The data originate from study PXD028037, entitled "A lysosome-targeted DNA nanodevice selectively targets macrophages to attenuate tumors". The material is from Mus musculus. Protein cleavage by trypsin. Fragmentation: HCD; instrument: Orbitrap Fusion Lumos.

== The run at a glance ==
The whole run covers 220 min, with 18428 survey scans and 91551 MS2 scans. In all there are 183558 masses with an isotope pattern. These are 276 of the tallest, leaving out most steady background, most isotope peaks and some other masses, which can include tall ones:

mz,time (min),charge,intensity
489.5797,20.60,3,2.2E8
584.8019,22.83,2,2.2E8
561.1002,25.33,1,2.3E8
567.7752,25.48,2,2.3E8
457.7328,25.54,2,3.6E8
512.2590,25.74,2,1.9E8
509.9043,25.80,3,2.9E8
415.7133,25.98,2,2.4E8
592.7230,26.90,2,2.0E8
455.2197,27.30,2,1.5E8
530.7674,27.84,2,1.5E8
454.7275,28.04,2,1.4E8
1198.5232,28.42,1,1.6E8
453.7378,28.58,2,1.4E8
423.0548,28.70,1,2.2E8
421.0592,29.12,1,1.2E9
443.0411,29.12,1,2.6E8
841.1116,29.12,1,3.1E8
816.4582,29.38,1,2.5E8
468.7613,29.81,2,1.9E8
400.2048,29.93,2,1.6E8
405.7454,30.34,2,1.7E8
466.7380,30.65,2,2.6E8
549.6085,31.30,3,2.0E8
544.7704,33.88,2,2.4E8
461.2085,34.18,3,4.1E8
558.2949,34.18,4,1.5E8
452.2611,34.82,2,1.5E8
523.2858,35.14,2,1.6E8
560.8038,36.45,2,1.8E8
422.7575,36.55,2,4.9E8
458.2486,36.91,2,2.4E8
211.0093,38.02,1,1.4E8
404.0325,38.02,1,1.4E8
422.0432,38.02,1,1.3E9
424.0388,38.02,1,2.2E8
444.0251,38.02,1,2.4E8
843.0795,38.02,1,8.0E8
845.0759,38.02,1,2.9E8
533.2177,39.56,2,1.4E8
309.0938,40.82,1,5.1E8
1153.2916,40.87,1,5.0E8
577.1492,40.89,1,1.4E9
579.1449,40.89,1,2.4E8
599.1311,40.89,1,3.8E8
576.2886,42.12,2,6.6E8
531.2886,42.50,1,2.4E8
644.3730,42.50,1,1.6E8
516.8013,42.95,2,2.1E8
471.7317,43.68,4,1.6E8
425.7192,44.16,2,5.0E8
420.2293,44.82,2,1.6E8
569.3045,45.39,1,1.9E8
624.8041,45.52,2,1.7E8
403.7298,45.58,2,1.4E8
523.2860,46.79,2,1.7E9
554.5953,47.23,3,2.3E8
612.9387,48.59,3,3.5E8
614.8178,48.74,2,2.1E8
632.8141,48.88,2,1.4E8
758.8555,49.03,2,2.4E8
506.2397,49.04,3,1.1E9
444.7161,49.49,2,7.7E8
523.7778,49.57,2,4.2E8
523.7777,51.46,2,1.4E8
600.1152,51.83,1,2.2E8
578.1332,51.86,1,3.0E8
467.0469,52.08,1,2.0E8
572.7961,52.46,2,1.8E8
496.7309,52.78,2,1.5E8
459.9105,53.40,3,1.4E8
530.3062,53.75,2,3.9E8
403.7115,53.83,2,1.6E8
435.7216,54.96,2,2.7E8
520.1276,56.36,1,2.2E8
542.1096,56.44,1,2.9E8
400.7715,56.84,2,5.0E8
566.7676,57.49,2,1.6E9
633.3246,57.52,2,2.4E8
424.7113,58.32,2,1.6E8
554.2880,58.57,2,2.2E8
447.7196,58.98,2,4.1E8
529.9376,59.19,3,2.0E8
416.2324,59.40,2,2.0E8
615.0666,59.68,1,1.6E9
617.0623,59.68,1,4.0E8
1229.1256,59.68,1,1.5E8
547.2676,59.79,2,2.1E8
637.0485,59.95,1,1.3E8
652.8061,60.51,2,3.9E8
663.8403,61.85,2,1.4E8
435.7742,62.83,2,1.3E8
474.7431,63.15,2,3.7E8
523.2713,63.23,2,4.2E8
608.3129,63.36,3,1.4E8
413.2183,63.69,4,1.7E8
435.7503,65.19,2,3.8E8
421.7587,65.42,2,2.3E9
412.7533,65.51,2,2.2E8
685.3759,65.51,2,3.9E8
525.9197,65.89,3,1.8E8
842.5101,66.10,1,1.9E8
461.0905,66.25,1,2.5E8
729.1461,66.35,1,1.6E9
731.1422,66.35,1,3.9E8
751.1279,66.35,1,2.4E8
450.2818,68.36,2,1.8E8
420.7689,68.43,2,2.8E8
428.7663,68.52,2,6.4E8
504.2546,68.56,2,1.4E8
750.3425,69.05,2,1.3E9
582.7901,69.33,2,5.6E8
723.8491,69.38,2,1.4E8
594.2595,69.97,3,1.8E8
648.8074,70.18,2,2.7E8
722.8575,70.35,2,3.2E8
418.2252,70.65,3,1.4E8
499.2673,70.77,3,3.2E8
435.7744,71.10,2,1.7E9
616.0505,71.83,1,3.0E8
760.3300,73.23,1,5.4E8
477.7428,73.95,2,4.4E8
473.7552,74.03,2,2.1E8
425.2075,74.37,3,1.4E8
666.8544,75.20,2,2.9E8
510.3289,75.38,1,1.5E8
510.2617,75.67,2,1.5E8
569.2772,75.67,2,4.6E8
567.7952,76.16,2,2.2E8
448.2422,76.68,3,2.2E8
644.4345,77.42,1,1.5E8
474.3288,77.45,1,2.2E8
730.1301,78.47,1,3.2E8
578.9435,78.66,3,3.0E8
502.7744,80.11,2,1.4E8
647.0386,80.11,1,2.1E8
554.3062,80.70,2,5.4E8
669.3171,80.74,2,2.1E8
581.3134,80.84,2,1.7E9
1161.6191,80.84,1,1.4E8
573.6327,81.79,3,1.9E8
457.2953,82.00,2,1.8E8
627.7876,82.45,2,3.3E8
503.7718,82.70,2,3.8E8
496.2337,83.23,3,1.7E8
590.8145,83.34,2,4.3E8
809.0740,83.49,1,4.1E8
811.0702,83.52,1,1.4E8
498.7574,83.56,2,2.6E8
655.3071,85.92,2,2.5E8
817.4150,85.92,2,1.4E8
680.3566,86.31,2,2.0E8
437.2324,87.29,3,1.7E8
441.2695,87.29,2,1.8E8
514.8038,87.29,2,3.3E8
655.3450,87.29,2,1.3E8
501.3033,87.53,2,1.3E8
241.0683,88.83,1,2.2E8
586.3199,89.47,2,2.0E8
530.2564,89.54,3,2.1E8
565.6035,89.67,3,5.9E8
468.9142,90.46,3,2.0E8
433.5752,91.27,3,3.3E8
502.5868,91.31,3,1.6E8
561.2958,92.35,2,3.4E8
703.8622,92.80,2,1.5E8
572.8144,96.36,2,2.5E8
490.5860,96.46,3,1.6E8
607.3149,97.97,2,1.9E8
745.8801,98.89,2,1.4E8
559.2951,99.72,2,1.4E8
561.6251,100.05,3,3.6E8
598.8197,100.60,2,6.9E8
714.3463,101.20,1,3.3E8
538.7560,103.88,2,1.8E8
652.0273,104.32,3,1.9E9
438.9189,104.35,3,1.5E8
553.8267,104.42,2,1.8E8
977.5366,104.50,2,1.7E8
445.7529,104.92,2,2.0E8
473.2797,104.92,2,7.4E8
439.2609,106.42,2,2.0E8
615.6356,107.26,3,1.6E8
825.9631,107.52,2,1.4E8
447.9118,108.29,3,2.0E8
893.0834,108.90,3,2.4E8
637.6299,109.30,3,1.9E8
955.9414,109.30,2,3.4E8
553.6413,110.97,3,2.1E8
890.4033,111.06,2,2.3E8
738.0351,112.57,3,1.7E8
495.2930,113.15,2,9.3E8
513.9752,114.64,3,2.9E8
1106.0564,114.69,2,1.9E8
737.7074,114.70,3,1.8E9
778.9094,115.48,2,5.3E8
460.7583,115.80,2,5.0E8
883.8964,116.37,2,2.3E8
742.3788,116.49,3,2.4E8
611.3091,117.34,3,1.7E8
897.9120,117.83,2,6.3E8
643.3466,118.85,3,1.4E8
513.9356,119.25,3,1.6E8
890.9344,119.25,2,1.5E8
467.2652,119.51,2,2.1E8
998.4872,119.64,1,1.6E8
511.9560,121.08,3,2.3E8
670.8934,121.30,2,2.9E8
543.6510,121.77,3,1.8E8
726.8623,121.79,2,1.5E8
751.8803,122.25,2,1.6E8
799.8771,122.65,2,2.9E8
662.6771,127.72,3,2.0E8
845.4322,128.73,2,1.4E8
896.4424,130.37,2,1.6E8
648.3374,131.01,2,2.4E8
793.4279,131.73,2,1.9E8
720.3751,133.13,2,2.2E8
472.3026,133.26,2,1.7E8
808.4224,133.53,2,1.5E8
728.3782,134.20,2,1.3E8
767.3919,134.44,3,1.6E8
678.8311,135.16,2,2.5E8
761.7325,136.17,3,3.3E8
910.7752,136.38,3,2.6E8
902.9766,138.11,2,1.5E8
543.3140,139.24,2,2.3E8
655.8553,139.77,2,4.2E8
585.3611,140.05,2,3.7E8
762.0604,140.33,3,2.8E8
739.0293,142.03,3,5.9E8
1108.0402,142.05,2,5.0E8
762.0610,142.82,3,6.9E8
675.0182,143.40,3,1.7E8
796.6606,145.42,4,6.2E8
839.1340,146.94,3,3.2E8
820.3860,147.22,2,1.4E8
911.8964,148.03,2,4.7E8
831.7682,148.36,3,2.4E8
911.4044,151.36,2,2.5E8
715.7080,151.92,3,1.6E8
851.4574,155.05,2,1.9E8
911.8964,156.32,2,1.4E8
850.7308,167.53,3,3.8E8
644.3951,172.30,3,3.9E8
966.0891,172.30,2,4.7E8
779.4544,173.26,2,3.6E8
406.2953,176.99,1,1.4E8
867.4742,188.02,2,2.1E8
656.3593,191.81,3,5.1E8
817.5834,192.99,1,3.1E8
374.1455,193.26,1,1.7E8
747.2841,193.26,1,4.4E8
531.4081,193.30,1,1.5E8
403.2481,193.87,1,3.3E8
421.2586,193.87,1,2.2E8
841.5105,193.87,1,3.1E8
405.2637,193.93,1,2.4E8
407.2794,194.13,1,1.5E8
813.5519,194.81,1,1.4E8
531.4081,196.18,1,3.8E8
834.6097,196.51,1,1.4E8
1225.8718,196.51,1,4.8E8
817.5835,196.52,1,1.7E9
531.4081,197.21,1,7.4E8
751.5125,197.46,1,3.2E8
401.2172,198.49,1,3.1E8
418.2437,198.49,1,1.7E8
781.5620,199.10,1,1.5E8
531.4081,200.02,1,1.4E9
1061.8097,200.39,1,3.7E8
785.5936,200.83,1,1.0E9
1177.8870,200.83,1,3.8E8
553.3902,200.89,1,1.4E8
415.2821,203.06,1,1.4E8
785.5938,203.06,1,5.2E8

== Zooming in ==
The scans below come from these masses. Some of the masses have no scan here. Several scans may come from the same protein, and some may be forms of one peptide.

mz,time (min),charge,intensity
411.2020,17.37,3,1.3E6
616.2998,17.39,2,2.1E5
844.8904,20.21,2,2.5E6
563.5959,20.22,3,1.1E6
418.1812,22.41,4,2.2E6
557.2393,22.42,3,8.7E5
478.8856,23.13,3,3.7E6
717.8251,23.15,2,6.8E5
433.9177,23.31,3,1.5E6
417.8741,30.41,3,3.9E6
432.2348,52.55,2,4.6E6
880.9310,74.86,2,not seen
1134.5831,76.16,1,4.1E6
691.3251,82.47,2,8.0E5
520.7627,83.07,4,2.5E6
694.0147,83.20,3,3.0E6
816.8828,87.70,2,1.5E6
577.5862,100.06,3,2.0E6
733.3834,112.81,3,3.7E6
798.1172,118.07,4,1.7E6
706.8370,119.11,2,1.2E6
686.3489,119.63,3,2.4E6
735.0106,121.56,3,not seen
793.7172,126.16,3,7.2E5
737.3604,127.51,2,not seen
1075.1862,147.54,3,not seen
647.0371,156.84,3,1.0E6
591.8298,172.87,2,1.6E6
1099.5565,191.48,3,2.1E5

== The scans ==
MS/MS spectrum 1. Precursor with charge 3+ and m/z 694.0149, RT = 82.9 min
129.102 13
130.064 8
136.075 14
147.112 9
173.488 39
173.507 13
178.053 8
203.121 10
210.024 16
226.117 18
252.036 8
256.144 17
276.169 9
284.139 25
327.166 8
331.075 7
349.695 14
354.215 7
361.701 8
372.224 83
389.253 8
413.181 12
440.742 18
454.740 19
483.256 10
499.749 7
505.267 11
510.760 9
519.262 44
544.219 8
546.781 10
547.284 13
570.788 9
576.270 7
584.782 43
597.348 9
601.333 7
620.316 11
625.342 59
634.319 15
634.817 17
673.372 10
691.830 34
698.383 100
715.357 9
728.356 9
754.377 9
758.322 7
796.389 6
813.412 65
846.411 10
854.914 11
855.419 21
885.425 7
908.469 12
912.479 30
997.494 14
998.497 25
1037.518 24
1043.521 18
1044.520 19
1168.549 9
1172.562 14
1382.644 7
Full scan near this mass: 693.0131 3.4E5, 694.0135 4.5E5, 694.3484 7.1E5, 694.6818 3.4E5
Candidate peptides: {"KRNPEPWEMVDPTQPQK": "confident"}
Source protein: Normal mucosa of esophagus-specific gene 1 protein (Nmes1, Q810Q5)
Matched peaks: 129.102 y(1)-H2O, 147.112 y(1), 226.117 internal QP, 256.144 internal PW-CO, 284.139 internal PW, 327.166 internal PTQ, 349.695 y(6)^2, 354.215 y(3)-H2O, 361.701 b(6)^2, 372.224 y(3), 413.181 internal EPW, 454.740 b(7)^2, 483.256 y(4)-NH3, 519.262 b(8)^2, 544.219 internal PWEM, 576.270 b(9)-NH3^2, 584.782 b(9)^2, 597.348 a(5), 601.333 y(5), 625.342 b(5), 634.319 b(10)^2, 634.817 b(10)^2+i, 691.830 b(11)^2, 698.383 y(6), 728.356 y(12)^2, 758.322 internal PWEMVD, 796.389 y(7)-NH3, 813.412 y(7), 854.914 b(14)^2, 855.419 b(14)^2+i, 908.469 b(7), 912.479 y(8), 1037.518 b(8), 1043.521 y(9), 1044.520 y(9)+i, 1168.549 b(9), 1172.562 y(10), 1382.644 b(11)

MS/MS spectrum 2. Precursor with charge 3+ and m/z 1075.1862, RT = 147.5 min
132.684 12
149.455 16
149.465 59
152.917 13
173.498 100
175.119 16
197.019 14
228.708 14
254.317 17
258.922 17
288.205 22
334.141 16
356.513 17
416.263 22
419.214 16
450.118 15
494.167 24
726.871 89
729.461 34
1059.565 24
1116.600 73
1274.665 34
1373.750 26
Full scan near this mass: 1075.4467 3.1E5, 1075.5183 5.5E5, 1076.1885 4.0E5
Candidate peptides: {"FDAC[+57.0215]VADFPEKDC[+57.0215]PVVVSAGNSELSLQLR": "probable"}
Source protein: Sorting nexin-17 (Snx17, Q8BVL3)
Matched peaks: 175.119 y(1), 288.205 y(2), 334.141 b(3), 416.263 y(3), 494.167 b(4), 729.461 y(6), 1059.565 y(9), 1116.600 y(10), 1274.665 y(12), 1373.750 y(13)

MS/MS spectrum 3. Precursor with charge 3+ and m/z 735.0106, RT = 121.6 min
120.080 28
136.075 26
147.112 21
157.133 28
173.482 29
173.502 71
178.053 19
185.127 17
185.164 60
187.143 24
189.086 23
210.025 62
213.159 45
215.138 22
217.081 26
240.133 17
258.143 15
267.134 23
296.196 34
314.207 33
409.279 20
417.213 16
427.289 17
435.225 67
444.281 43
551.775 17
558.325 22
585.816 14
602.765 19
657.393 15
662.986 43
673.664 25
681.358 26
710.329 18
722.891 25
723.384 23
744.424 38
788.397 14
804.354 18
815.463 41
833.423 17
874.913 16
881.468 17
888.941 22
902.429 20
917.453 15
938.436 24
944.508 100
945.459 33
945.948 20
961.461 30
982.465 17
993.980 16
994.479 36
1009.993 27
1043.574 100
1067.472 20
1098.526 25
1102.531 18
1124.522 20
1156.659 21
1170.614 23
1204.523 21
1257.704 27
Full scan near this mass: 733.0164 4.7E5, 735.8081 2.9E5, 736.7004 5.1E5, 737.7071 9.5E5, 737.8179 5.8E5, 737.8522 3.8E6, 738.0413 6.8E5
Candidate peptides: {"SEPSDTAVLVHEIDTDDGFR": "probable"}
Source protein: Coiled-coil domain-containing protein R3HCC1L (R3hcc1l, Q8BJM3)
Matched peaks: 120.080 imm. F, 189.086 a(2), 217.081 b(2), 602.765 y(10)^2, 662.986 y(18)^3, 938.436 y(8), 945.459 y(17)^2, 993.980 y(18)^2, 994.479 y(18)^2+i, 1067.472 y(9), 1204.523 y(10)
Further peaks fit a co-eluting peptide: VLTIVEASVNPISK, 2+, precursor 735.43. Ions: 147.112 y(1), 213.159 b(2), 314.207 b(3), 444.281 y(4), 558.325 y(5), 657.393 y(6), 744.424 y(7), 815.463 y(8), 944.508 y(9), 1043.574 y(10), 1156.659 y(11), 1257.704 y(12)

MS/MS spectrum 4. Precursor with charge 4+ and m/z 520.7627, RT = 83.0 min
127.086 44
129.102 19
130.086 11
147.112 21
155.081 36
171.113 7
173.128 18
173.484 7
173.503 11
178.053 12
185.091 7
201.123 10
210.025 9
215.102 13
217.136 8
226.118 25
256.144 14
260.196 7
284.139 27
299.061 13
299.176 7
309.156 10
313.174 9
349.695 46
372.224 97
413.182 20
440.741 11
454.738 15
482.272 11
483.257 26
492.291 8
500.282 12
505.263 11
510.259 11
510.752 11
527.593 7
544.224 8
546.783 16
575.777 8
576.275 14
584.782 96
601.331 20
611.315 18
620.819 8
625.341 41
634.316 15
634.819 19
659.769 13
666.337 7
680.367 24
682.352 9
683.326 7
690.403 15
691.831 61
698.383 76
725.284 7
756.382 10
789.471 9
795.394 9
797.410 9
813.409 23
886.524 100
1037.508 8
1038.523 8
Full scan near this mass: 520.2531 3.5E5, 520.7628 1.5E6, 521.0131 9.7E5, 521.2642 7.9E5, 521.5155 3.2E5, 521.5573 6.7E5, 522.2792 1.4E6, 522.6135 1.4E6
Same neutral mass as scan 1, at another charge and at about the same time. Recurring here: that scan's b(10)^2, b(11)^2, y(1), y(3), y(5), y(6), y(6)^2 and y(7).
Candidate peptides: {"KRNPEPWEMVDPTQPQK": "confident"}
Source protein: Normal mucosa of esophagus-specific gene 1 protein (Nmes1, Q810Q5)
Matched peaks: 129.102 y(1)-H2O, 130.086 y(1)-NH3, 147.112 y(1), 215.102 internal VD, 226.118 internal QP, 256.144 internal PW-CO, 284.139 internal PW, 313.174 b(5)^2, 349.695 y(6)^2, 372.224 y(3), 413.182 internal EPW, 454.738 b(7)^2, 482.272 y(4)-H2O, 483.257 y(4)-NH3, 500.282 y(4), 510.259 b(8)-H2O^2, 510.752 b(8)-NH3^2, 527.593 b(13)^3, 544.224 internal PWEM, 575.777 b(9)-H2O^2, 584.782 b(9)^2, 601.331 y(5), 625.341 b(5), 634.316 b(10)^2, 634.819 b(10)^2+i, 680.367 y(6)-H2O, 691.831 b(11)^2, 698.383 y(6), 795.394 y(7)-H2O, 813.409 y(7), 1037.508 b(8)

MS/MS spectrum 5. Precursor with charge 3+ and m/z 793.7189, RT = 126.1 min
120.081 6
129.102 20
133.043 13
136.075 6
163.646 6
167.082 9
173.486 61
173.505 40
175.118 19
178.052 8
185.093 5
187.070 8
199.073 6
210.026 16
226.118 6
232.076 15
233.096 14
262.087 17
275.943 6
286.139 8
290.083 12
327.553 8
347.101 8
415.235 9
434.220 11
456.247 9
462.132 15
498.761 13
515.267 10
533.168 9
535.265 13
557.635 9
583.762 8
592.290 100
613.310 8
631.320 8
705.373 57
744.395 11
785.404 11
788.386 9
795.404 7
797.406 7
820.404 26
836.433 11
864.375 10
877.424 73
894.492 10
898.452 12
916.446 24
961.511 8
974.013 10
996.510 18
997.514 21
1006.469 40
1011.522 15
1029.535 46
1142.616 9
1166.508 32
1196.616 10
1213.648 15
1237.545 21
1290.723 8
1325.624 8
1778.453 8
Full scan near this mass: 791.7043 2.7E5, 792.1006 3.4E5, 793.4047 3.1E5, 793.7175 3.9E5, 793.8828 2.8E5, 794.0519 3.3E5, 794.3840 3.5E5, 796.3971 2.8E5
Candidate peptides: {"EGVLKEEMLLAC[+57.0215]EGDIGTC[+57.0215]VR": "confident"}
Source protein: Adipose-secreted signaling protein (Adissp, Q9D1K7)
Matched peaks: 133.043 imm. C(cam), 175.118 y(1), 187.070 b(2), 232.076 internal AC[+57.0215], 262.087 internal TC[+57.0215], 286.139 b(3), 290.083 internal C[+57.0215]E, 347.101 internal C[+57.0215]EG, 434.220 y(3), 462.132 internal C[+57.0215]EGD, 515.267 b(9)^2, 535.265 y(4), 583.762 y(10)^2, 592.290 y(5), 705.373 y(6), 785.404 b(7), 820.404 y(7), 877.424 y(8), 916.446 b(8), 1006.469 y(9), 1011.522 b(9)-H2O, 1029.535 b(9), 1142.616 b(10), 1166.508 y(10), 1196.616 b(11)-NH3, 1213.648 b(11), 1237.545 y(11)

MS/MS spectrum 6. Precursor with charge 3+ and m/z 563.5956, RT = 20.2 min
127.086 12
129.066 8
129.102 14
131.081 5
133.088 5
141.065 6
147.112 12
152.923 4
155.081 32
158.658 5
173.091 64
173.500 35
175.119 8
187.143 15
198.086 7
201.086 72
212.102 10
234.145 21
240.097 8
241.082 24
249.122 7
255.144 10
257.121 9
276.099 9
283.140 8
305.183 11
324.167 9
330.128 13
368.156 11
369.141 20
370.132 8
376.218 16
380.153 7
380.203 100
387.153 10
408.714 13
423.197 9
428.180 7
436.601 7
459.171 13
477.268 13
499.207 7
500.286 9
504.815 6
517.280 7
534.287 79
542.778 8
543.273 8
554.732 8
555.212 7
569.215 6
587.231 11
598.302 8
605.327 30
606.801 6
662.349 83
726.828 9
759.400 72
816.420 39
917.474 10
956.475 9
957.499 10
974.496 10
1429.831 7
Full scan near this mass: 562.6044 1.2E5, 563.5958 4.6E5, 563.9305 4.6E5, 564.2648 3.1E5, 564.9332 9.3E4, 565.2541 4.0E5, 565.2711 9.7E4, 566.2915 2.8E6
Candidate peptides: {"AEEEQQGTGPGAGTAASK": "confident"}
Source protein: Rho GTPase-activating protein 45 (Arhgap45, Q3TBD2)
Matched peaks: 127.086 internal GP-CO, 129.066 internal GA, 129.102 y(1)-H2O, 147.112 y(1), 155.081 internal GP, 173.091 a(2), 201.086 b(2), 212.102 internal GPG, 234.145 y(2), 283.140 internal GPGA, 305.183 y(3), 330.128 b(3), 369.141 internal EEQ-H2O, 376.218 y(4), 380.203 y(9)^2, 387.153 internal EEQ, 408.714 y(10)^2, 459.171 b(4), 477.268 y(5), 534.287 y(6), 542.778 y(13)-H2O^2, 543.273 y(13)-NH3^2, 569.215 b(5)-H2O, 587.231 b(5), 605.327 y(7), 606.801 y(14)-H2O^2, 662.349 y(8), 759.400 y(9), 816.420 y(10), 917.474 y(11), 956.475 y(12)-H2O, 974.496 y(12)

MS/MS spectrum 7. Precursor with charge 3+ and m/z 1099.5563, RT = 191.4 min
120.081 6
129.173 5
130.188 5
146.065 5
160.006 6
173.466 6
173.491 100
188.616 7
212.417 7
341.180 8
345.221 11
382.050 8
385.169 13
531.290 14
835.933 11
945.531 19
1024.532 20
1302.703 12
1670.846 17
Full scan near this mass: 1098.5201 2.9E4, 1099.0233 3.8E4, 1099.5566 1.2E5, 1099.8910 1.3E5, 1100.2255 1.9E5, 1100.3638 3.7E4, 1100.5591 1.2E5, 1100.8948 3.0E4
Candidate peptides: {"SPLSAASPAELPTEGAFPDGVEDISTLLADVAR": "possible"}
Source protein: Rho GTPase-activating protein 45 (Arhgap45, Q3TBD2), if the peptide is right
Matched peaks: 120.081 imm. F, 345.221 y(3), 385.169 internal SPAE, 531.290 y(5), 835.933 y(16)^2, 945.531 y(9), 1024.532 b(11), 1302.703 y(12), 1670.846 y(16)

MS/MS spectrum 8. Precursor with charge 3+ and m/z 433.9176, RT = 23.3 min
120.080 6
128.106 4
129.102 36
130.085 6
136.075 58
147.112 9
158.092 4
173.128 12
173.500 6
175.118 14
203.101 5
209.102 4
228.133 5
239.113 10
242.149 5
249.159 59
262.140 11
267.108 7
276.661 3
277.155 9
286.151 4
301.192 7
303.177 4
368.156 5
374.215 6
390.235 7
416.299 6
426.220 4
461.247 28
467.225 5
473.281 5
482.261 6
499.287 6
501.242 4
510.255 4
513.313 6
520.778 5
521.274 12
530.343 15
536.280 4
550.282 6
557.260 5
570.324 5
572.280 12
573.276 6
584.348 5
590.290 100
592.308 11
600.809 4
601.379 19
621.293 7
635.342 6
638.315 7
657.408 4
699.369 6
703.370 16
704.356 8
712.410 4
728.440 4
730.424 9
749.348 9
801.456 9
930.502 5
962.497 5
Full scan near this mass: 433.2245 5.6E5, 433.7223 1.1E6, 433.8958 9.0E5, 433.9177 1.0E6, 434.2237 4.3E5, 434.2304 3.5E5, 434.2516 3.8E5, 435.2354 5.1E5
Candidate peptides: {"KLQEAEANLRK": "confident"}
Source protein: Rho GTPase-activating protein 45 (Arhgap45, Q3TBD2)
Matched peaks: 129.102 y(1)-H2O, 130.085 y(1)-NH3, 147.112 y(1), 276.661 b(5)-H2O^2, 277.155 b(5)-NH3^2, 301.192 y(5)^2, 416.299 y(3), 482.261 b(4)-NH3, 499.287 b(4), 513.313 y(4)-NH3, 520.778 y(9)-H2O^2, 521.274 y(9)-NH3^2, 530.343 y(4), 570.324 b(5), 584.348 y(5)-NH3, 601.379 y(5), 699.369 b(6), 712.410 y(6)-H2O, 730.424 y(6), 801.456 y(7), 930.502 y(8)

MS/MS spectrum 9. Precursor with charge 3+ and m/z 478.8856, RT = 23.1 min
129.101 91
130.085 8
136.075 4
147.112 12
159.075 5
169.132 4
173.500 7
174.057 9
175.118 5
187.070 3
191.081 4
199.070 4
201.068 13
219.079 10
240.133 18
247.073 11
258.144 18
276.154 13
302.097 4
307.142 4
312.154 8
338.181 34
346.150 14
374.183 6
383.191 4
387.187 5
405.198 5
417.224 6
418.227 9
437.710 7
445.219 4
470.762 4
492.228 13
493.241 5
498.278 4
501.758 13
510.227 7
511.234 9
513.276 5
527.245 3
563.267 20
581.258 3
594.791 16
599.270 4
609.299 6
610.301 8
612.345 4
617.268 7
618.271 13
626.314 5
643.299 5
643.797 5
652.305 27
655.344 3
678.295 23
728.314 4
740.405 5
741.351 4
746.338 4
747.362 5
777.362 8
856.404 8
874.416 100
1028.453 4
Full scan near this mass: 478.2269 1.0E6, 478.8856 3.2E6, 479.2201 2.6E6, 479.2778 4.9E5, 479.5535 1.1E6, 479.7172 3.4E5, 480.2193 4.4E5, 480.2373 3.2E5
Candidate peptides: {"MDGEKPVDASEEK": "confident"}
Source protein: Threonine--tRNA ligase 1, cytoplasmic (Tars1, Q9D0R2)
Matched peaks: 129.101 y(1)-H2O, 130.085 y(1)-NH3, 147.112 y(1), 159.075 internal AS, 187.070 internal GE, 219.079 a(2), 247.073 b(2), 258.144 y(2)-H2O, 276.154 y(2), 302.097 internal DGE, 312.154 internal PVD, 383.191 internal PVDA, 387.187 y(3)-H2O, 405.198 y(3), 437.710 y(8)^2, 492.228 y(4), 493.241 y(9)-NH3^2, 501.758 y(9)^2, 563.267 y(5), 594.791 y(11)^2, 599.270 internal PVDASE, 643.299 y(12)-H2O^2, 643.797 y(12)-NH3^2, 652.305 y(12)^2, 678.295 y(6), 777.362 y(7), 856.404 y(8)-H2O, 874.416 y(8)

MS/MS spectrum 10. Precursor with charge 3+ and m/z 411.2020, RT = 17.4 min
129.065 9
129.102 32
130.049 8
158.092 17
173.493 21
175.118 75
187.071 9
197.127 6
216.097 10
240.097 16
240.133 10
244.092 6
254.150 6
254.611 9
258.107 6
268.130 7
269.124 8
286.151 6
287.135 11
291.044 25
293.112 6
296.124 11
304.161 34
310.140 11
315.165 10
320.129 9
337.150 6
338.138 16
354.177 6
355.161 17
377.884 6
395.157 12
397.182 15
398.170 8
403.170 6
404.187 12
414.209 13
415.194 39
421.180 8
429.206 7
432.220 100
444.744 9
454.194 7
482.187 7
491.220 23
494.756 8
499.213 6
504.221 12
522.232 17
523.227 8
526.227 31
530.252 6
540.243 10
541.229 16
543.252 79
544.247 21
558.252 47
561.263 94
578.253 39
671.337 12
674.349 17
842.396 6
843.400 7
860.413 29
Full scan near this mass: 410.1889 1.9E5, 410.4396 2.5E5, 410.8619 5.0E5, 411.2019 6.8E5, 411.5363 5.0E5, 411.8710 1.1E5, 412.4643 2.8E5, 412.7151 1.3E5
Candidate peptides: {"NEKGEIEQER": "confident"}
Source protein: Plasma membrane calcium-transporting ATPase 1 (Atp2b1, G5E829) (or a close relative)
Matched peaks: 158.092 y(1)-NH3, 175.118 y(1), 187.071 internal GE, 216.097 a(2), 240.097 internal EQ-H2O, 244.092 b(2), 258.107 internal EQ, 286.151 y(2)-H2O, 287.135 y(2)-NH3, 304.161 y(2), 315.165 internal EKG, 354.177 b(3)-H2O, 355.161 b(3)-NH3, 414.209 y(3)-H2O, 415.194 y(3)-NH3, 429.206 b(4), 432.220 y(3), 494.756 y(8)^2, 540.243 b(5)-H2O, 541.229 b(5)-NH3, 543.252 y(4)-H2O, 558.252 b(5), 561.263 y(4), 671.337 b(6), 674.349 y(5), 842.396 y(7)-H2O, 860.413 y(7)

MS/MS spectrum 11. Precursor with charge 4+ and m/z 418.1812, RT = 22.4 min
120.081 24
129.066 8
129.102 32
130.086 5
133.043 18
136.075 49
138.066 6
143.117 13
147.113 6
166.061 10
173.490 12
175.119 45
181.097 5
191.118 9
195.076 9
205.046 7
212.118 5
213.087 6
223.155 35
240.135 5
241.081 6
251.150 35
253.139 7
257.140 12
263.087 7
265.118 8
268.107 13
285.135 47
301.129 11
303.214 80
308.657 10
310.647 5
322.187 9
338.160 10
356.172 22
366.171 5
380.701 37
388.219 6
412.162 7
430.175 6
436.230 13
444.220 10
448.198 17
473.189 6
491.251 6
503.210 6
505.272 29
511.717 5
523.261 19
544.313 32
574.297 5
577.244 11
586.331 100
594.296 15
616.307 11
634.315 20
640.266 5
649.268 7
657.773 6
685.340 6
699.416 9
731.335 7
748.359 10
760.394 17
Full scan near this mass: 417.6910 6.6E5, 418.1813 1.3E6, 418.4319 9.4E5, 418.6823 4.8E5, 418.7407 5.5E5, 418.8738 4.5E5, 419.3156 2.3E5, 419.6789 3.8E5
Candidate peptides: {"AFHYEC[+57.0215]NNESDKR": "confident"}
Source protein: Rho GTPase-activating protein 45 (Arhgap45, Q3TBD2)
Matched peaks: 120.081 imm. F, 133.043 imm. C(cam), 136.075 imm. Y, 175.119 y(1), 191.118 a(2), 253.139 y(4)^2, 303.214 y(2), 308.657 y(5)-H2O^2, 338.160 b(3)-H2O, 356.172 b(3), 366.171 y(6)-NH3^2, 412.162 internal HYE-H2O, 430.175 internal HYE, 448.198 internal FHY, 503.210 y(8)-NH3^2, 505.272 y(4), 511.717 y(8)^2, 577.244 internal FHYE, 616.307 y(5)-H2O, 634.315 y(5), 657.773 y(10)^2, 731.335 y(6)-NH3, 748.359 y(6)

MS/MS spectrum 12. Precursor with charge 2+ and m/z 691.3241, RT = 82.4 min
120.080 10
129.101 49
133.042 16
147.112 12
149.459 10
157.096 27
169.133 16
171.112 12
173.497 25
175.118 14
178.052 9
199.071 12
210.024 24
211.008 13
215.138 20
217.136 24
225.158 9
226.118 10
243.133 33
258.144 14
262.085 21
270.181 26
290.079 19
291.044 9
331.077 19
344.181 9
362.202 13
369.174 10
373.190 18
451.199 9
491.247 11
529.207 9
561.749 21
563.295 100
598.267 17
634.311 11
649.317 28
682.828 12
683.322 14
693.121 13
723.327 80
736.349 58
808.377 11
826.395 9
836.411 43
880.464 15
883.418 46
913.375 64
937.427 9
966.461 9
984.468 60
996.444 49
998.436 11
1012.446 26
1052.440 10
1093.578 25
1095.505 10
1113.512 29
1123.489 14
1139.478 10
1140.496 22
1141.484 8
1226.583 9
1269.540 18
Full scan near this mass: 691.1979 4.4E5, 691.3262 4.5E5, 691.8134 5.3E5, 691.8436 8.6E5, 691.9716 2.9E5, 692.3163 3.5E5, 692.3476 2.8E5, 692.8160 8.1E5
Candidate peptides: {"C[+57.0215]EGGVDAALQYAK": "possible"}
Source protein: Rho GTPase-activating protein 45 (Arhgap45, Q3TBD2), if the peptide is right
Matched peaks: 129.101 y(1)-H2O, 133.042 a(1), 147.112 y(1), 262.085 a(2), 290.079 b(2)
Further peaks fit a co-eluting peptide: GVLETFSGTETNK, 2+, precursor 691.84. Ions: 157.096 b(2), 270.181 b(3), 362.202 y(3), 491.247 y(4), 649.317 y(6), 736.349 y(7), 883.418 y(8), 984.468 y(9), 1113.512 y(10), 1226.583 y(11)

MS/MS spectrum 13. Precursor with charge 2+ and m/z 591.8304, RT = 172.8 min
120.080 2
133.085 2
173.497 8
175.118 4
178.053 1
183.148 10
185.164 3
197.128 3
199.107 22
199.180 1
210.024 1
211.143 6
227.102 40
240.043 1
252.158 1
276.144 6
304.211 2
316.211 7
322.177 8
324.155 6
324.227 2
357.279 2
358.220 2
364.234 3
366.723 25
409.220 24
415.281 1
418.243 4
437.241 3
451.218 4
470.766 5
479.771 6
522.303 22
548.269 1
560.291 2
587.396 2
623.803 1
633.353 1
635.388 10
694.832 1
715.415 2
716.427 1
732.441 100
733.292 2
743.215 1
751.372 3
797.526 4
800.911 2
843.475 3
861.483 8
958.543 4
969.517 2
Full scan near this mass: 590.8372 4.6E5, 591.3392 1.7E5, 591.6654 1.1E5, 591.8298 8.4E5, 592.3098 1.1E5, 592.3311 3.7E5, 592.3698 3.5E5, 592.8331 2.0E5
Candidate peptides: {"[-17.0265]-QLPEPLISFR": "confident"}
Source protein: Rho GTPase-activating protein 45 (Arhgap45, Q3TBD2)
Matched peaks: 120.080 imm. F, 175.118 y(1), 183.148 internal LP-CO, 197.128 a(2), 199.107 internal PE-CO, 211.143 internal LP, 227.102 internal PE, 322.177 b(3), 324.155 internal PEP, 324.227 internal PLI, 366.723 y(6)^2, 409.220 y(3), 437.241 internal LPEP, 451.218 b(4), 470.766 y(8)-H2O^2, 479.771 y(8)^2, 522.303 y(4), 548.269 b(5), 635.388 y(5), 715.415 y(6)-NH3, 732.441 y(6), 958.543 y(8)

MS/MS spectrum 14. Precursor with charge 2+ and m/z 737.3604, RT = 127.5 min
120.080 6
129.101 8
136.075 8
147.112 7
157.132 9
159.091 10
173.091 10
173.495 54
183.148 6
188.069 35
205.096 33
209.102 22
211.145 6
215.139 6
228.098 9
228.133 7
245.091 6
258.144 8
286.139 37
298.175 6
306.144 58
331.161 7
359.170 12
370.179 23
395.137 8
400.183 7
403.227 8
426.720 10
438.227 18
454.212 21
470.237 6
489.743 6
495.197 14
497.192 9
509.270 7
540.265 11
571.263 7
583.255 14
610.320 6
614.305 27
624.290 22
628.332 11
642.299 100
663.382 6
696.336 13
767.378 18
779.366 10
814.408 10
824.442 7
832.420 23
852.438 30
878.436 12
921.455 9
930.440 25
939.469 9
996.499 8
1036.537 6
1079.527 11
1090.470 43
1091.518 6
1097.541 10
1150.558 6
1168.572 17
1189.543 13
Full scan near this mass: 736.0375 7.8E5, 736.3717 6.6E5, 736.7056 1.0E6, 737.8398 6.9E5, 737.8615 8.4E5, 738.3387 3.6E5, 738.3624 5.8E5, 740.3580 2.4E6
Candidate peptides: {"HASAAGFPLSGTATW": "confident"}
Source protein: Rho GTPase-activating protein 45 (Arhgap45, Q3TBD2)
Matched peaks: 120.080 imm. F, 159.091 imm. W, 173.091 internal TA, 183.148 internal PL-CO, 205.096 y(1), 209.102 b(2), 211.145 internal PL, 258.144 internal LSG, 298.175 internal PLS, 306.144 y(2), 331.161 internal GTAT, 359.170 y(3)-H2O, 370.179 b(8)^2, 426.720 b(9)^2, 470.237 b(10)^2, 489.743 b(11)-H2O^2, 540.265 b(12)-H2O^2, 614.305 a(7), 624.290 b(7)-H2O, 642.299 b(7), 814.408 y(8)-H2O, 824.442 a(9), 832.420 y(8), 852.438 b(9), 921.455 b(10)-H2O, 939.469 b(10), 996.499 b(11), 1079.527 b(12)-H2O, 1097.541 b(12), 1150.558 b(13)-H2O, 1168.572 b(13)

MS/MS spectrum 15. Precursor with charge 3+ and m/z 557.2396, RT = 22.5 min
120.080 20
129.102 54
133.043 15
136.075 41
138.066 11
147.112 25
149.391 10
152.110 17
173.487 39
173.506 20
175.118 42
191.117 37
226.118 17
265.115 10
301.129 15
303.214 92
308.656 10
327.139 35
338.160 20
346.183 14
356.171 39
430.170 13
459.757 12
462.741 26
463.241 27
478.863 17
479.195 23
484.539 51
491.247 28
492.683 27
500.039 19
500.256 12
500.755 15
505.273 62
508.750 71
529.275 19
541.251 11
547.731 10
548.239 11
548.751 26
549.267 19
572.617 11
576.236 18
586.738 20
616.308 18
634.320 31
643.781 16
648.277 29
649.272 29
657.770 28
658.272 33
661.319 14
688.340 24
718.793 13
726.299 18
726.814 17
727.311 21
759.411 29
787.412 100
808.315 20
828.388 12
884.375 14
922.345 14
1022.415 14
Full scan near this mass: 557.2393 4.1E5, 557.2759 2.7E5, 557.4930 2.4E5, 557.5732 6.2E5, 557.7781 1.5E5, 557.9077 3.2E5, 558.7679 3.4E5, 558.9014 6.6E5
The same neutral mass as scan 11, at another charge and at about the same time. Shared peaks include scan 11's b(3), y(1), y(2), y(4), y(5) and y(10)^2.
Candidate peptides: {"AFHYEC[+57.0215]NNESDKR": "confident"}
Source protein: Rho GTPase-activating protein 45 (Arhgap45, Q3TBD2)
Matched peaks: 120.080 imm. F, 133.043 imm. C(cam), 136.075 imm. Y, 152.110 y(2)^2, 175.118 y(1), 191.117 a(2), 303.214 y(2), 308.656 y(5)-H2O^2, 338.160 b(3)-H2O, 356.171 b(3), 430.170 internal HYE, 484.539 y(11)^3, 505.273 y(4), 576.236 y(9)^2, 616.308 y(5)-H2O, 634.320 y(5), 648.277 b(5), 649.272 y(10)-NH3^2, 657.770 y(10)^2, 658.272 y(10)^2+i, 726.299 y(11)^2, 808.315 b(6), 922.345 b(7), 1022.415 y(8)

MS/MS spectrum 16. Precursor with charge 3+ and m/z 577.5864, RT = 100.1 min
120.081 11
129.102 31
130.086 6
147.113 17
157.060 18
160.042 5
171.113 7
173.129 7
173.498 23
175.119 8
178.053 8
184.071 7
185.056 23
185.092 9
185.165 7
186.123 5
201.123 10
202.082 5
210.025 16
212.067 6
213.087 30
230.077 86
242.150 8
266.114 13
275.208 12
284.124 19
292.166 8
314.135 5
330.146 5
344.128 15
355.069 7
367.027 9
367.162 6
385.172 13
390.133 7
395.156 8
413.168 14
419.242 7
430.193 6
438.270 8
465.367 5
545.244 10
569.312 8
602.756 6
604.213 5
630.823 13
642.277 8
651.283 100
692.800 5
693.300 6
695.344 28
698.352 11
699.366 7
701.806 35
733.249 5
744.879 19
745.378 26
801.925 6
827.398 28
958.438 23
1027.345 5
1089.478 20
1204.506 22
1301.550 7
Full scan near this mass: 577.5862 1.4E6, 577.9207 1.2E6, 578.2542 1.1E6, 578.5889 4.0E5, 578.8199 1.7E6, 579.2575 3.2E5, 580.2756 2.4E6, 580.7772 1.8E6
Candidate peptides: {"NN[+0.9840]VTPDMMEEMYKK": "likely", "N[+0.9840]NVTPDMMEEMYKK": "unlikely"}
Source protein: Large ribosomal subunit protein uL18 (Rpl5, P47962)
Matched peaks (top candidate): 129.102 y(1)-H2O, 130.086 y(1)-NH3, 147.113 y(1), 173.129 internal VT-CO, 185.092 internal PD-CO, 201.123 internal VT, 202.082 a(2), 212.067 b(2)-H2O, 213.087 internal PD, 230.077 b(2), 275.208 y(2), 292.166 internal YK, 314.135 internal TPD, 344.128 internal PDM, 390.133 internal MEE, 413.168 b(4)-NH3, 430.193 b(4), 438.270 y(3), 545.244 y(8)^2, 569.312 y(4), 602.756 y(9)^2, 604.213 internal PDMME, 642.277 b(6), 651.283 y(10)^2, 692.800 y(11)-H2O^2, 693.300 y(11)-NH3^2, 698.352 y(5), 701.806 y(11)^2, 733.249 internal PDMMEE, 827.398 y(6), 958.438 y(7), 1089.478 y(8), 1204.506 y(9), 1301.550 y(10)

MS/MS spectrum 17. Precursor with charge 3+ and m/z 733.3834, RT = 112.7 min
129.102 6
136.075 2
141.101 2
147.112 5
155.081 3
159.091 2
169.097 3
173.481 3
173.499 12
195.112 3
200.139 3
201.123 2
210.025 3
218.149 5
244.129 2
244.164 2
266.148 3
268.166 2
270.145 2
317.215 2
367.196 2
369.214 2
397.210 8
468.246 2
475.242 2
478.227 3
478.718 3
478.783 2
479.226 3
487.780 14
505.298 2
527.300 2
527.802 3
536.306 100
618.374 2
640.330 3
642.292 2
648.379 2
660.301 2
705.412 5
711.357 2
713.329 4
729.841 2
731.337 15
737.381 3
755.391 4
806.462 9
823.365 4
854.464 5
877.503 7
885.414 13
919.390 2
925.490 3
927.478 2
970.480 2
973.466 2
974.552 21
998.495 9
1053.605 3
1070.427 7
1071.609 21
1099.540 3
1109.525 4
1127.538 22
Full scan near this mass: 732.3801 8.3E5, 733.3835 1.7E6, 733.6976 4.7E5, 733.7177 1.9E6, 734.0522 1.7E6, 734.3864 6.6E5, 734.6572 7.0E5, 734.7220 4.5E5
Candidate peptides: {"KDWTEAPGLEPPATSLSTVAK": "confident"}
Source protein: Rho GTPase-activating protein 45 (Arhgap45, Q3TBD2)
Matched peaks: 129.102 y(1)-H2O, 141.101 internal AP-CO, 147.112 y(1), 155.081 internal PG, 159.091 imm. W, 169.097 internal AP, 195.112 internal PP, 200.139 y(2)-H2O, 201.123 y(2)-NH3, 218.149 y(2), 244.129 b(2), 266.148 internal PPA, 268.166 internal PGL, 270.145 internal PAT, 317.215 y(3), 367.196 internal PPAT, 397.210 internal PGLE, 487.780 y(10)^2, 505.298 y(5), 527.300 y(11)-H2O^2, 536.306 y(11)^2, 642.292 b(5)-H2O, 660.301 b(5), 705.412 y(7), 713.329 b(6)-H2O, 731.337 b(6), 806.462 y(8), 877.503 y(9), 885.414 b(8), 974.552 y(10), 998.495 b(9), 1053.605 y(11)-H2O, 1071.609 y(11), 1099.540 a(10), 1109.525 b(10)-H2O, 1127.538 b(10)

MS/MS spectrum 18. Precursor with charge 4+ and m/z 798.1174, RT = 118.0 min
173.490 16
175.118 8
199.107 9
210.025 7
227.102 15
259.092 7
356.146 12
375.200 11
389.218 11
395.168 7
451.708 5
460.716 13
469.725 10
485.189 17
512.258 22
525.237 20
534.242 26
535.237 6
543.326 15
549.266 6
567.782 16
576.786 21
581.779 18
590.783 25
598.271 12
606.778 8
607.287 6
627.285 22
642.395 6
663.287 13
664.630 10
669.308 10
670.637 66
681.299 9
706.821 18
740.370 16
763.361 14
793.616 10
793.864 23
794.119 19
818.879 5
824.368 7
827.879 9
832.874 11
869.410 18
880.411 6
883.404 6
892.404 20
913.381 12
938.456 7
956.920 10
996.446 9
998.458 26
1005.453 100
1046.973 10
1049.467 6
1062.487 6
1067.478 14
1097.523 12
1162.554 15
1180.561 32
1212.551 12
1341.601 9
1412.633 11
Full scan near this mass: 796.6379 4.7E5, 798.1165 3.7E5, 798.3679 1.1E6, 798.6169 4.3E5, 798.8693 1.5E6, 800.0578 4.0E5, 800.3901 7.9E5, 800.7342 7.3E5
Candidate peptides: {"EAGHGTQKEEIPEEELAEDVEEIDHAER": "confident"}
Source protein: Plasma membrane calcium-transporting ATPase 1 (Atp2b1, G5E829)
Matched peaks: 175.118 y(1), 199.107 internal PE-CO, 227.102 internal PE, 259.092 internal EE, 356.146 internal PEE, 375.200 y(3), 395.168 b(4), 460.716 b(9)-H2O^2, 469.725 b(9)^2, 485.189 internal PEEE, 512.258 y(4), 525.237 b(10)-H2O^2, 534.242 b(10)^2, 549.266 y(9)^2, 581.779 b(11)-H2O^2, 590.783 b(11)^2, 598.271 y(10)-NH3^2, 606.778 y(10)^2, 627.285 y(5), 663.287 b(7)-H2O, 669.308 internal PEEELA, 670.637 y(17)^3, 681.299 b(7), 706.821 y(12)^2, 740.370 y(6), 763.361 y(13)^2, 793.616 parent-H2O^4, 793.864 parent-NH3^4, 794.119 parent-NH3^4+i, 818.879 y(14)-H2O^2, 824.368 b(15)-NH3^2, 827.879 y(14)^2, 832.874 b(15)^2, 869.410 y(7), 880.411 b(16)-H2O^2, 883.404 y(15)-H2O^2, 892.404 y(15)^2, 956.920 y(16)^2, 996.446 y(17)-H2O^2, 998.458 y(8), 1005.453 y(17)^2, 1046.973 b(19)^2, 1049.467 b(10)-H2O, 1067.478 b(10), 1097.523 y(9), 1162.554 b(11)-H2O, 1180.561 b(11), 1212.551 y(10), 1341.601 y(11), 1412.633 y(12)

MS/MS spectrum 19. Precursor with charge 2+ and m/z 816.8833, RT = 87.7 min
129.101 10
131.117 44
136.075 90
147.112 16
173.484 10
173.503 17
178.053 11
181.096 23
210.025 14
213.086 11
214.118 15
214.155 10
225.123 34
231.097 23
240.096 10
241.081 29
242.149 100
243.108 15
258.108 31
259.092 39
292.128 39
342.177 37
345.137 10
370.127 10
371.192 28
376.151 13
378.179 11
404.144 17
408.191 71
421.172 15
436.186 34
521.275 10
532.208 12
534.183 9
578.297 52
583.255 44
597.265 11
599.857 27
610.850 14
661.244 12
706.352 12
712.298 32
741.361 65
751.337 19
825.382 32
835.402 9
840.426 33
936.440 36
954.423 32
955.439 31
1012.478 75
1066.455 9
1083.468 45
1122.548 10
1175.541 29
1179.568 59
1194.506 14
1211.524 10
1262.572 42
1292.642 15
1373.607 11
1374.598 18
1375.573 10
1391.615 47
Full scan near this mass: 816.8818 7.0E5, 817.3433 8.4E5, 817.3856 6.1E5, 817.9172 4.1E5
Candidate peptides: {"IQESYGDVYGIC[+57.0215]TK": "confident"}
Source protein: Plasma membrane calcium-transporting ATPase 1 (Atp2b1, G5E829)
Matched peaks: 129.101 y(1)-H2O, 136.075 imm. Y, 147.112 y(1), 214.155 a(2), 225.123 b(2)-NH3, 240.096 internal QE-H2O, 242.149 b(2), 258.108 internal QE, 345.137 internal QES, 371.192 b(3), 408.191 y(3), 521.275 y(4), 578.297 y(5), 741.361 y(6), 751.337 y(13)-H2O^2, 840.426 y(7), 1012.478 y(9), 1175.541 y(10), 1262.572 y(11), 1373.607 y(12)-H2O, 1374.598 y(12)-NH3, 1391.615 y(12)
Further peaks fit a co-eluting peptide: EEYQEELEFC[+57.0215]EK, 2+, precursor 816.84. Ions: 259.092 b(2), 436.186 y(3), 583.255 y(4), 712.298 y(5), 825.382 y(6), 954.423 y(7), 1083.468 y(8), 1211.524 y(9)

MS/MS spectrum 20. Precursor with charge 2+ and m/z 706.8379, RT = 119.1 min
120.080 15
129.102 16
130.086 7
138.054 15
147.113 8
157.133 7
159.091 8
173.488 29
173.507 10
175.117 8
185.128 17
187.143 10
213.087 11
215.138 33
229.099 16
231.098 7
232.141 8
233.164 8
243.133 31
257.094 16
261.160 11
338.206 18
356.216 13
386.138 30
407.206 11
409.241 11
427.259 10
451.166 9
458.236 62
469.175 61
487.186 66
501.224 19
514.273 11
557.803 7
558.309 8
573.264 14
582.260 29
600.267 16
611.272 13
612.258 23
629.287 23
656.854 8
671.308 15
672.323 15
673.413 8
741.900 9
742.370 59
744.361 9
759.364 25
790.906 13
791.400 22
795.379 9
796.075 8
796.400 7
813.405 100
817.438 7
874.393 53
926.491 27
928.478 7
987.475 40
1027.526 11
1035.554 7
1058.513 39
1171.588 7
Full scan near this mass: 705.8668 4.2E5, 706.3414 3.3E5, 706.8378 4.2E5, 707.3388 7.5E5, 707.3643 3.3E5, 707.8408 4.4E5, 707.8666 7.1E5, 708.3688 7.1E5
Candidate peptides: {"C[+39.9949]LETLAIQC[+57.0215]GHK": "likely"}
Source protein: Rho GTPase-activating protein 45 (Arhgap45, Q3TBD2), if the peptide is right
Matched peaks: 129.102 y(1)-H2O, 130.086 y(1)-NH3, 147.113 y(1), 157.133 internal LA-CO, 185.128 internal LA, 187.143 internal TL-CO, 213.087 internal ET-H2O, 215.138 internal TL, 229.099 a(2), 231.098 internal ET, 243.133 internal LE, 257.094 b(2), 386.138 b(3), 407.206 y(7)^2, 469.175 b(4)-H2O, 487.186 b(4), 501.224 y(4), 514.273 y(9)^2, 582.260 b(5)-H2O, 600.267 b(5), 612.258 y(5)-NH3, 629.287 y(5), 671.308 b(6), 742.370 y(6), 813.405 y(7), 926.491 y(8), 1027.526 y(9)

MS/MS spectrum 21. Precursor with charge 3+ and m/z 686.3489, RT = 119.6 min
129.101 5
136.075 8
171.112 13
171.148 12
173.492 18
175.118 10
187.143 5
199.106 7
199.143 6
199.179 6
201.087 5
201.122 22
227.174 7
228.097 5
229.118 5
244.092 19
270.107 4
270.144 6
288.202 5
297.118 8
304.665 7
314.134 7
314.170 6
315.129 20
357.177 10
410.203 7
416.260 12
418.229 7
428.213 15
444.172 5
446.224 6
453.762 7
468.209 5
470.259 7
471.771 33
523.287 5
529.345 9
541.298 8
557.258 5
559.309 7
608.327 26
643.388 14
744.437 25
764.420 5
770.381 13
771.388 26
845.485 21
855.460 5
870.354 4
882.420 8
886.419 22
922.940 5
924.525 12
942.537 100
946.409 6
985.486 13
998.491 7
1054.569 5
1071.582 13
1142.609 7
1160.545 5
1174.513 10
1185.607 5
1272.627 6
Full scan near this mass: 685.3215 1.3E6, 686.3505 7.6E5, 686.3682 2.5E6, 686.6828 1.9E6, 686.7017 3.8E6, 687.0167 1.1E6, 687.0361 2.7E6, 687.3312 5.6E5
Candidate peptides: {"PTDATVSLSSLVDYPHQAR": "confident"}
Source protein: Rho GTPase-activating protein 45 (Arhgap45, Q3TBD2)
Matched peaks: 136.075 imm. Y, 171.112 a(2), 175.118 y(1), 199.106 b(2), 304.665 y(5)^2, 314.134 b(3), 468.209 b(5)-H2O, 608.327 y(5), 771.388 y(6), 886.419 y(7), 985.486 y(8), 1185.607 y(10), 1272.627 y(11)

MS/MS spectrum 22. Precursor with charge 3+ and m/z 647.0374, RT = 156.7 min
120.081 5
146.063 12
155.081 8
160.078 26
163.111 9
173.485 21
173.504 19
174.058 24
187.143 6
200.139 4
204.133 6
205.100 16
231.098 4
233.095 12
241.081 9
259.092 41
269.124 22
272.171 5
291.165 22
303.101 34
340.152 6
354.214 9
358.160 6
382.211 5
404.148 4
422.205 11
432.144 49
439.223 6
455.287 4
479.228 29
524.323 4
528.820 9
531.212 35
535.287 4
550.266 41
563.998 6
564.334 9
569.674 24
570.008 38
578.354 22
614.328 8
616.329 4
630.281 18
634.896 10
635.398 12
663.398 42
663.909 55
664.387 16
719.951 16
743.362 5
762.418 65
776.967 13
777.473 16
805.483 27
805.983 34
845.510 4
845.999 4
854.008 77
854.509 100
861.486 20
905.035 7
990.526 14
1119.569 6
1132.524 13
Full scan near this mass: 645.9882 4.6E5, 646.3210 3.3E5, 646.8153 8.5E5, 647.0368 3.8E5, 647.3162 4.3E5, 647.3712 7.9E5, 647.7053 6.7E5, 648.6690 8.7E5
Candidate peptides: {"MTPGNLGIVFGPTLLRPR": "confident"}
Source protein: Rho GTPase-activating protein 45 (Arhgap45, Q3TBD2)
Matched peaks: 120.081 imm. F, 205.100 a(2), 233.095 b(2), 269.124 internal PGN, 272.171 y(2), 382.211 internal PGNL, 455.287 y(8)^2, 524.323 y(4)-NH3, 528.820 y(9)^2, 569.674 y(16)^3, 570.008 y(16)^3+i, 578.354 y(10)^2, 634.896 y(11)^2, 635.398 y(11)^2+i, 663.398 y(12)^2, 719.951 y(13)^2, 776.967 y(14)^2, 777.473 y(14)^2+i, 805.483 y(15)^2, 805.983 y(15)^2+i, 854.008 y(16)^2, 854.509 y(16)^2+i

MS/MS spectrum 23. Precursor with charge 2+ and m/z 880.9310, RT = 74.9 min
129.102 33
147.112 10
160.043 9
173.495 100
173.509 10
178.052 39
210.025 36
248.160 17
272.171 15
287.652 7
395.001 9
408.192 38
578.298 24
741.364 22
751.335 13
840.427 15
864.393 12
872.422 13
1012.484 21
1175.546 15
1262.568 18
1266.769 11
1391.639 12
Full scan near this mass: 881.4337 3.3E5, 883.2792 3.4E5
Compared with scan 19, this peptide measures about 128.10 Da heavier. Recurring here: that scan's y(3), y(5), y(6), y(7), y(9), y(10), y(11) and y(12).
Candidate peptides: {"KIQESYGDVYGIC[+57.0215]TK": "confident"}
Source protein: Plasma membrane calcium-transporting ATPase 1 (Atp2b1, G5E829)
Matched peaks: 129.102 y(1)-H2O, 147.112 y(1), 248.160 y(2), 408.192 y(3), 578.298 y(5), 741.364 y(6), 751.335 y(13)-H2O^2, 840.427 y(7), 872.422 parent-NH3^2, 1012.484 y(9), 1175.546 y(10), 1262.568 y(11), 1391.639 y(12)

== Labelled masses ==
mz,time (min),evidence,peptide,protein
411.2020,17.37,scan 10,NEKGEIEQER,Atp2b1 (or a close relative)
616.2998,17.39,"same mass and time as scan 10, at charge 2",NEKGEIEQER,Atp2b1 (or a close relative)
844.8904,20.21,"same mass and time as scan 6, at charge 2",AEEEQQGTGPGAGTAASK,Arhgap45
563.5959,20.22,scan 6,AEEEQQGTGPGAGTAASK,Arhgap45
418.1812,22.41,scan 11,AFHYEC[+57.0215]NNESDKR,Arhgap45
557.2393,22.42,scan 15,AFHYEC[+57.0215]NNESDKR,Arhgap45
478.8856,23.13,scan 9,MDGEKPVDASEEK,Tars1
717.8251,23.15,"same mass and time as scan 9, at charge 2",MDGEKPVDASEEK,Tars1
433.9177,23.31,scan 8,KLQEAEANLRK,Arhgap45
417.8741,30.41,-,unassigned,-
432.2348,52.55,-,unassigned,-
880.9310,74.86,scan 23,KIQESYGDVYGIC[+57.0215]TK,Atp2b1
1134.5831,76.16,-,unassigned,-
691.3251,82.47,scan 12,C[+57.0215]EGGVDAALQYAK (uncertain),"Arhgap45, if the peptide is right"
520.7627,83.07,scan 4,KRNPEPWEMVDPTQPQK,Nmes1
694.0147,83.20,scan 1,KRNPEPWEMVDPTQPQK,Nmes1
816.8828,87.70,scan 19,IQESYGDVYGIC[+57.0215]TK,Atp2b1
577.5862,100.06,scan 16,NN[+0.9840]VTPDMMEEMYKK (site uncertain),Rpl5
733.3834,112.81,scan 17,KDWTEAPGLEPPATSLSTVAK,Arhgap45
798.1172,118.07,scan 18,EAGHGTQKEEIPEEELAEDVEEIDHAER,Atp2b1
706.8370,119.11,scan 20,C[+39.9949]LETLAIQC[+57.0215]GHK (uncertain),"Arhgap45, if the peptide is right"
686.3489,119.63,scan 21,PTDATVSLSSLVDYPHQAR,Arhgap45
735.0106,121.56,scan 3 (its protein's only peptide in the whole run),SEPSDTAVLVHEIDTDDGFR,R3hcc1l (rests on one peptide)
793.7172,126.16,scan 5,EGVLKEEMLLAC[+57.0215]EGDIGTC[+57.0215]VR,Adissp
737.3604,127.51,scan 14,HASAAGFPLSGTATW,Arhgap45
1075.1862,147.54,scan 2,FDAC[+57.0215]VADFPEKDC[+57.0215]PVVVSAGNSELSLQLR,Snx17
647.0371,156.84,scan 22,MTPGNLGIVFGPTLLRPR,Arhgap45
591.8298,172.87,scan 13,[-17.0265]-QLPEPLISFR,Arhgap45
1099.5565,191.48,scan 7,SPLSAASPAELPTEGAFPDGVEDISTLLADVAR (uncertain),"Arhgap45, if the peptide is right"

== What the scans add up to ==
- Scans 6, 8, 11, 13, 14, 15, 17, 21 and 22: 8 peptides of Rho GTPase-activating protein 45 (Arhgap45, Q3TBD2). These scans cover residues 36-56, 70-84, 188-200, 393-403, 425-442, 836-845 and 922-958 of its 1116 residues. Scans 7, 12 and 20 may belong here too.
- Scans 10, 18, 19 and 23: 4 peptides of Plasma membrane calcium-transporting ATPase 1 (Atp2b1, G5E829). These scans cover residues 48-62, 745-754 and 1071-1098 of its 1220 residues. 1 of the peptides could also come from a close relative.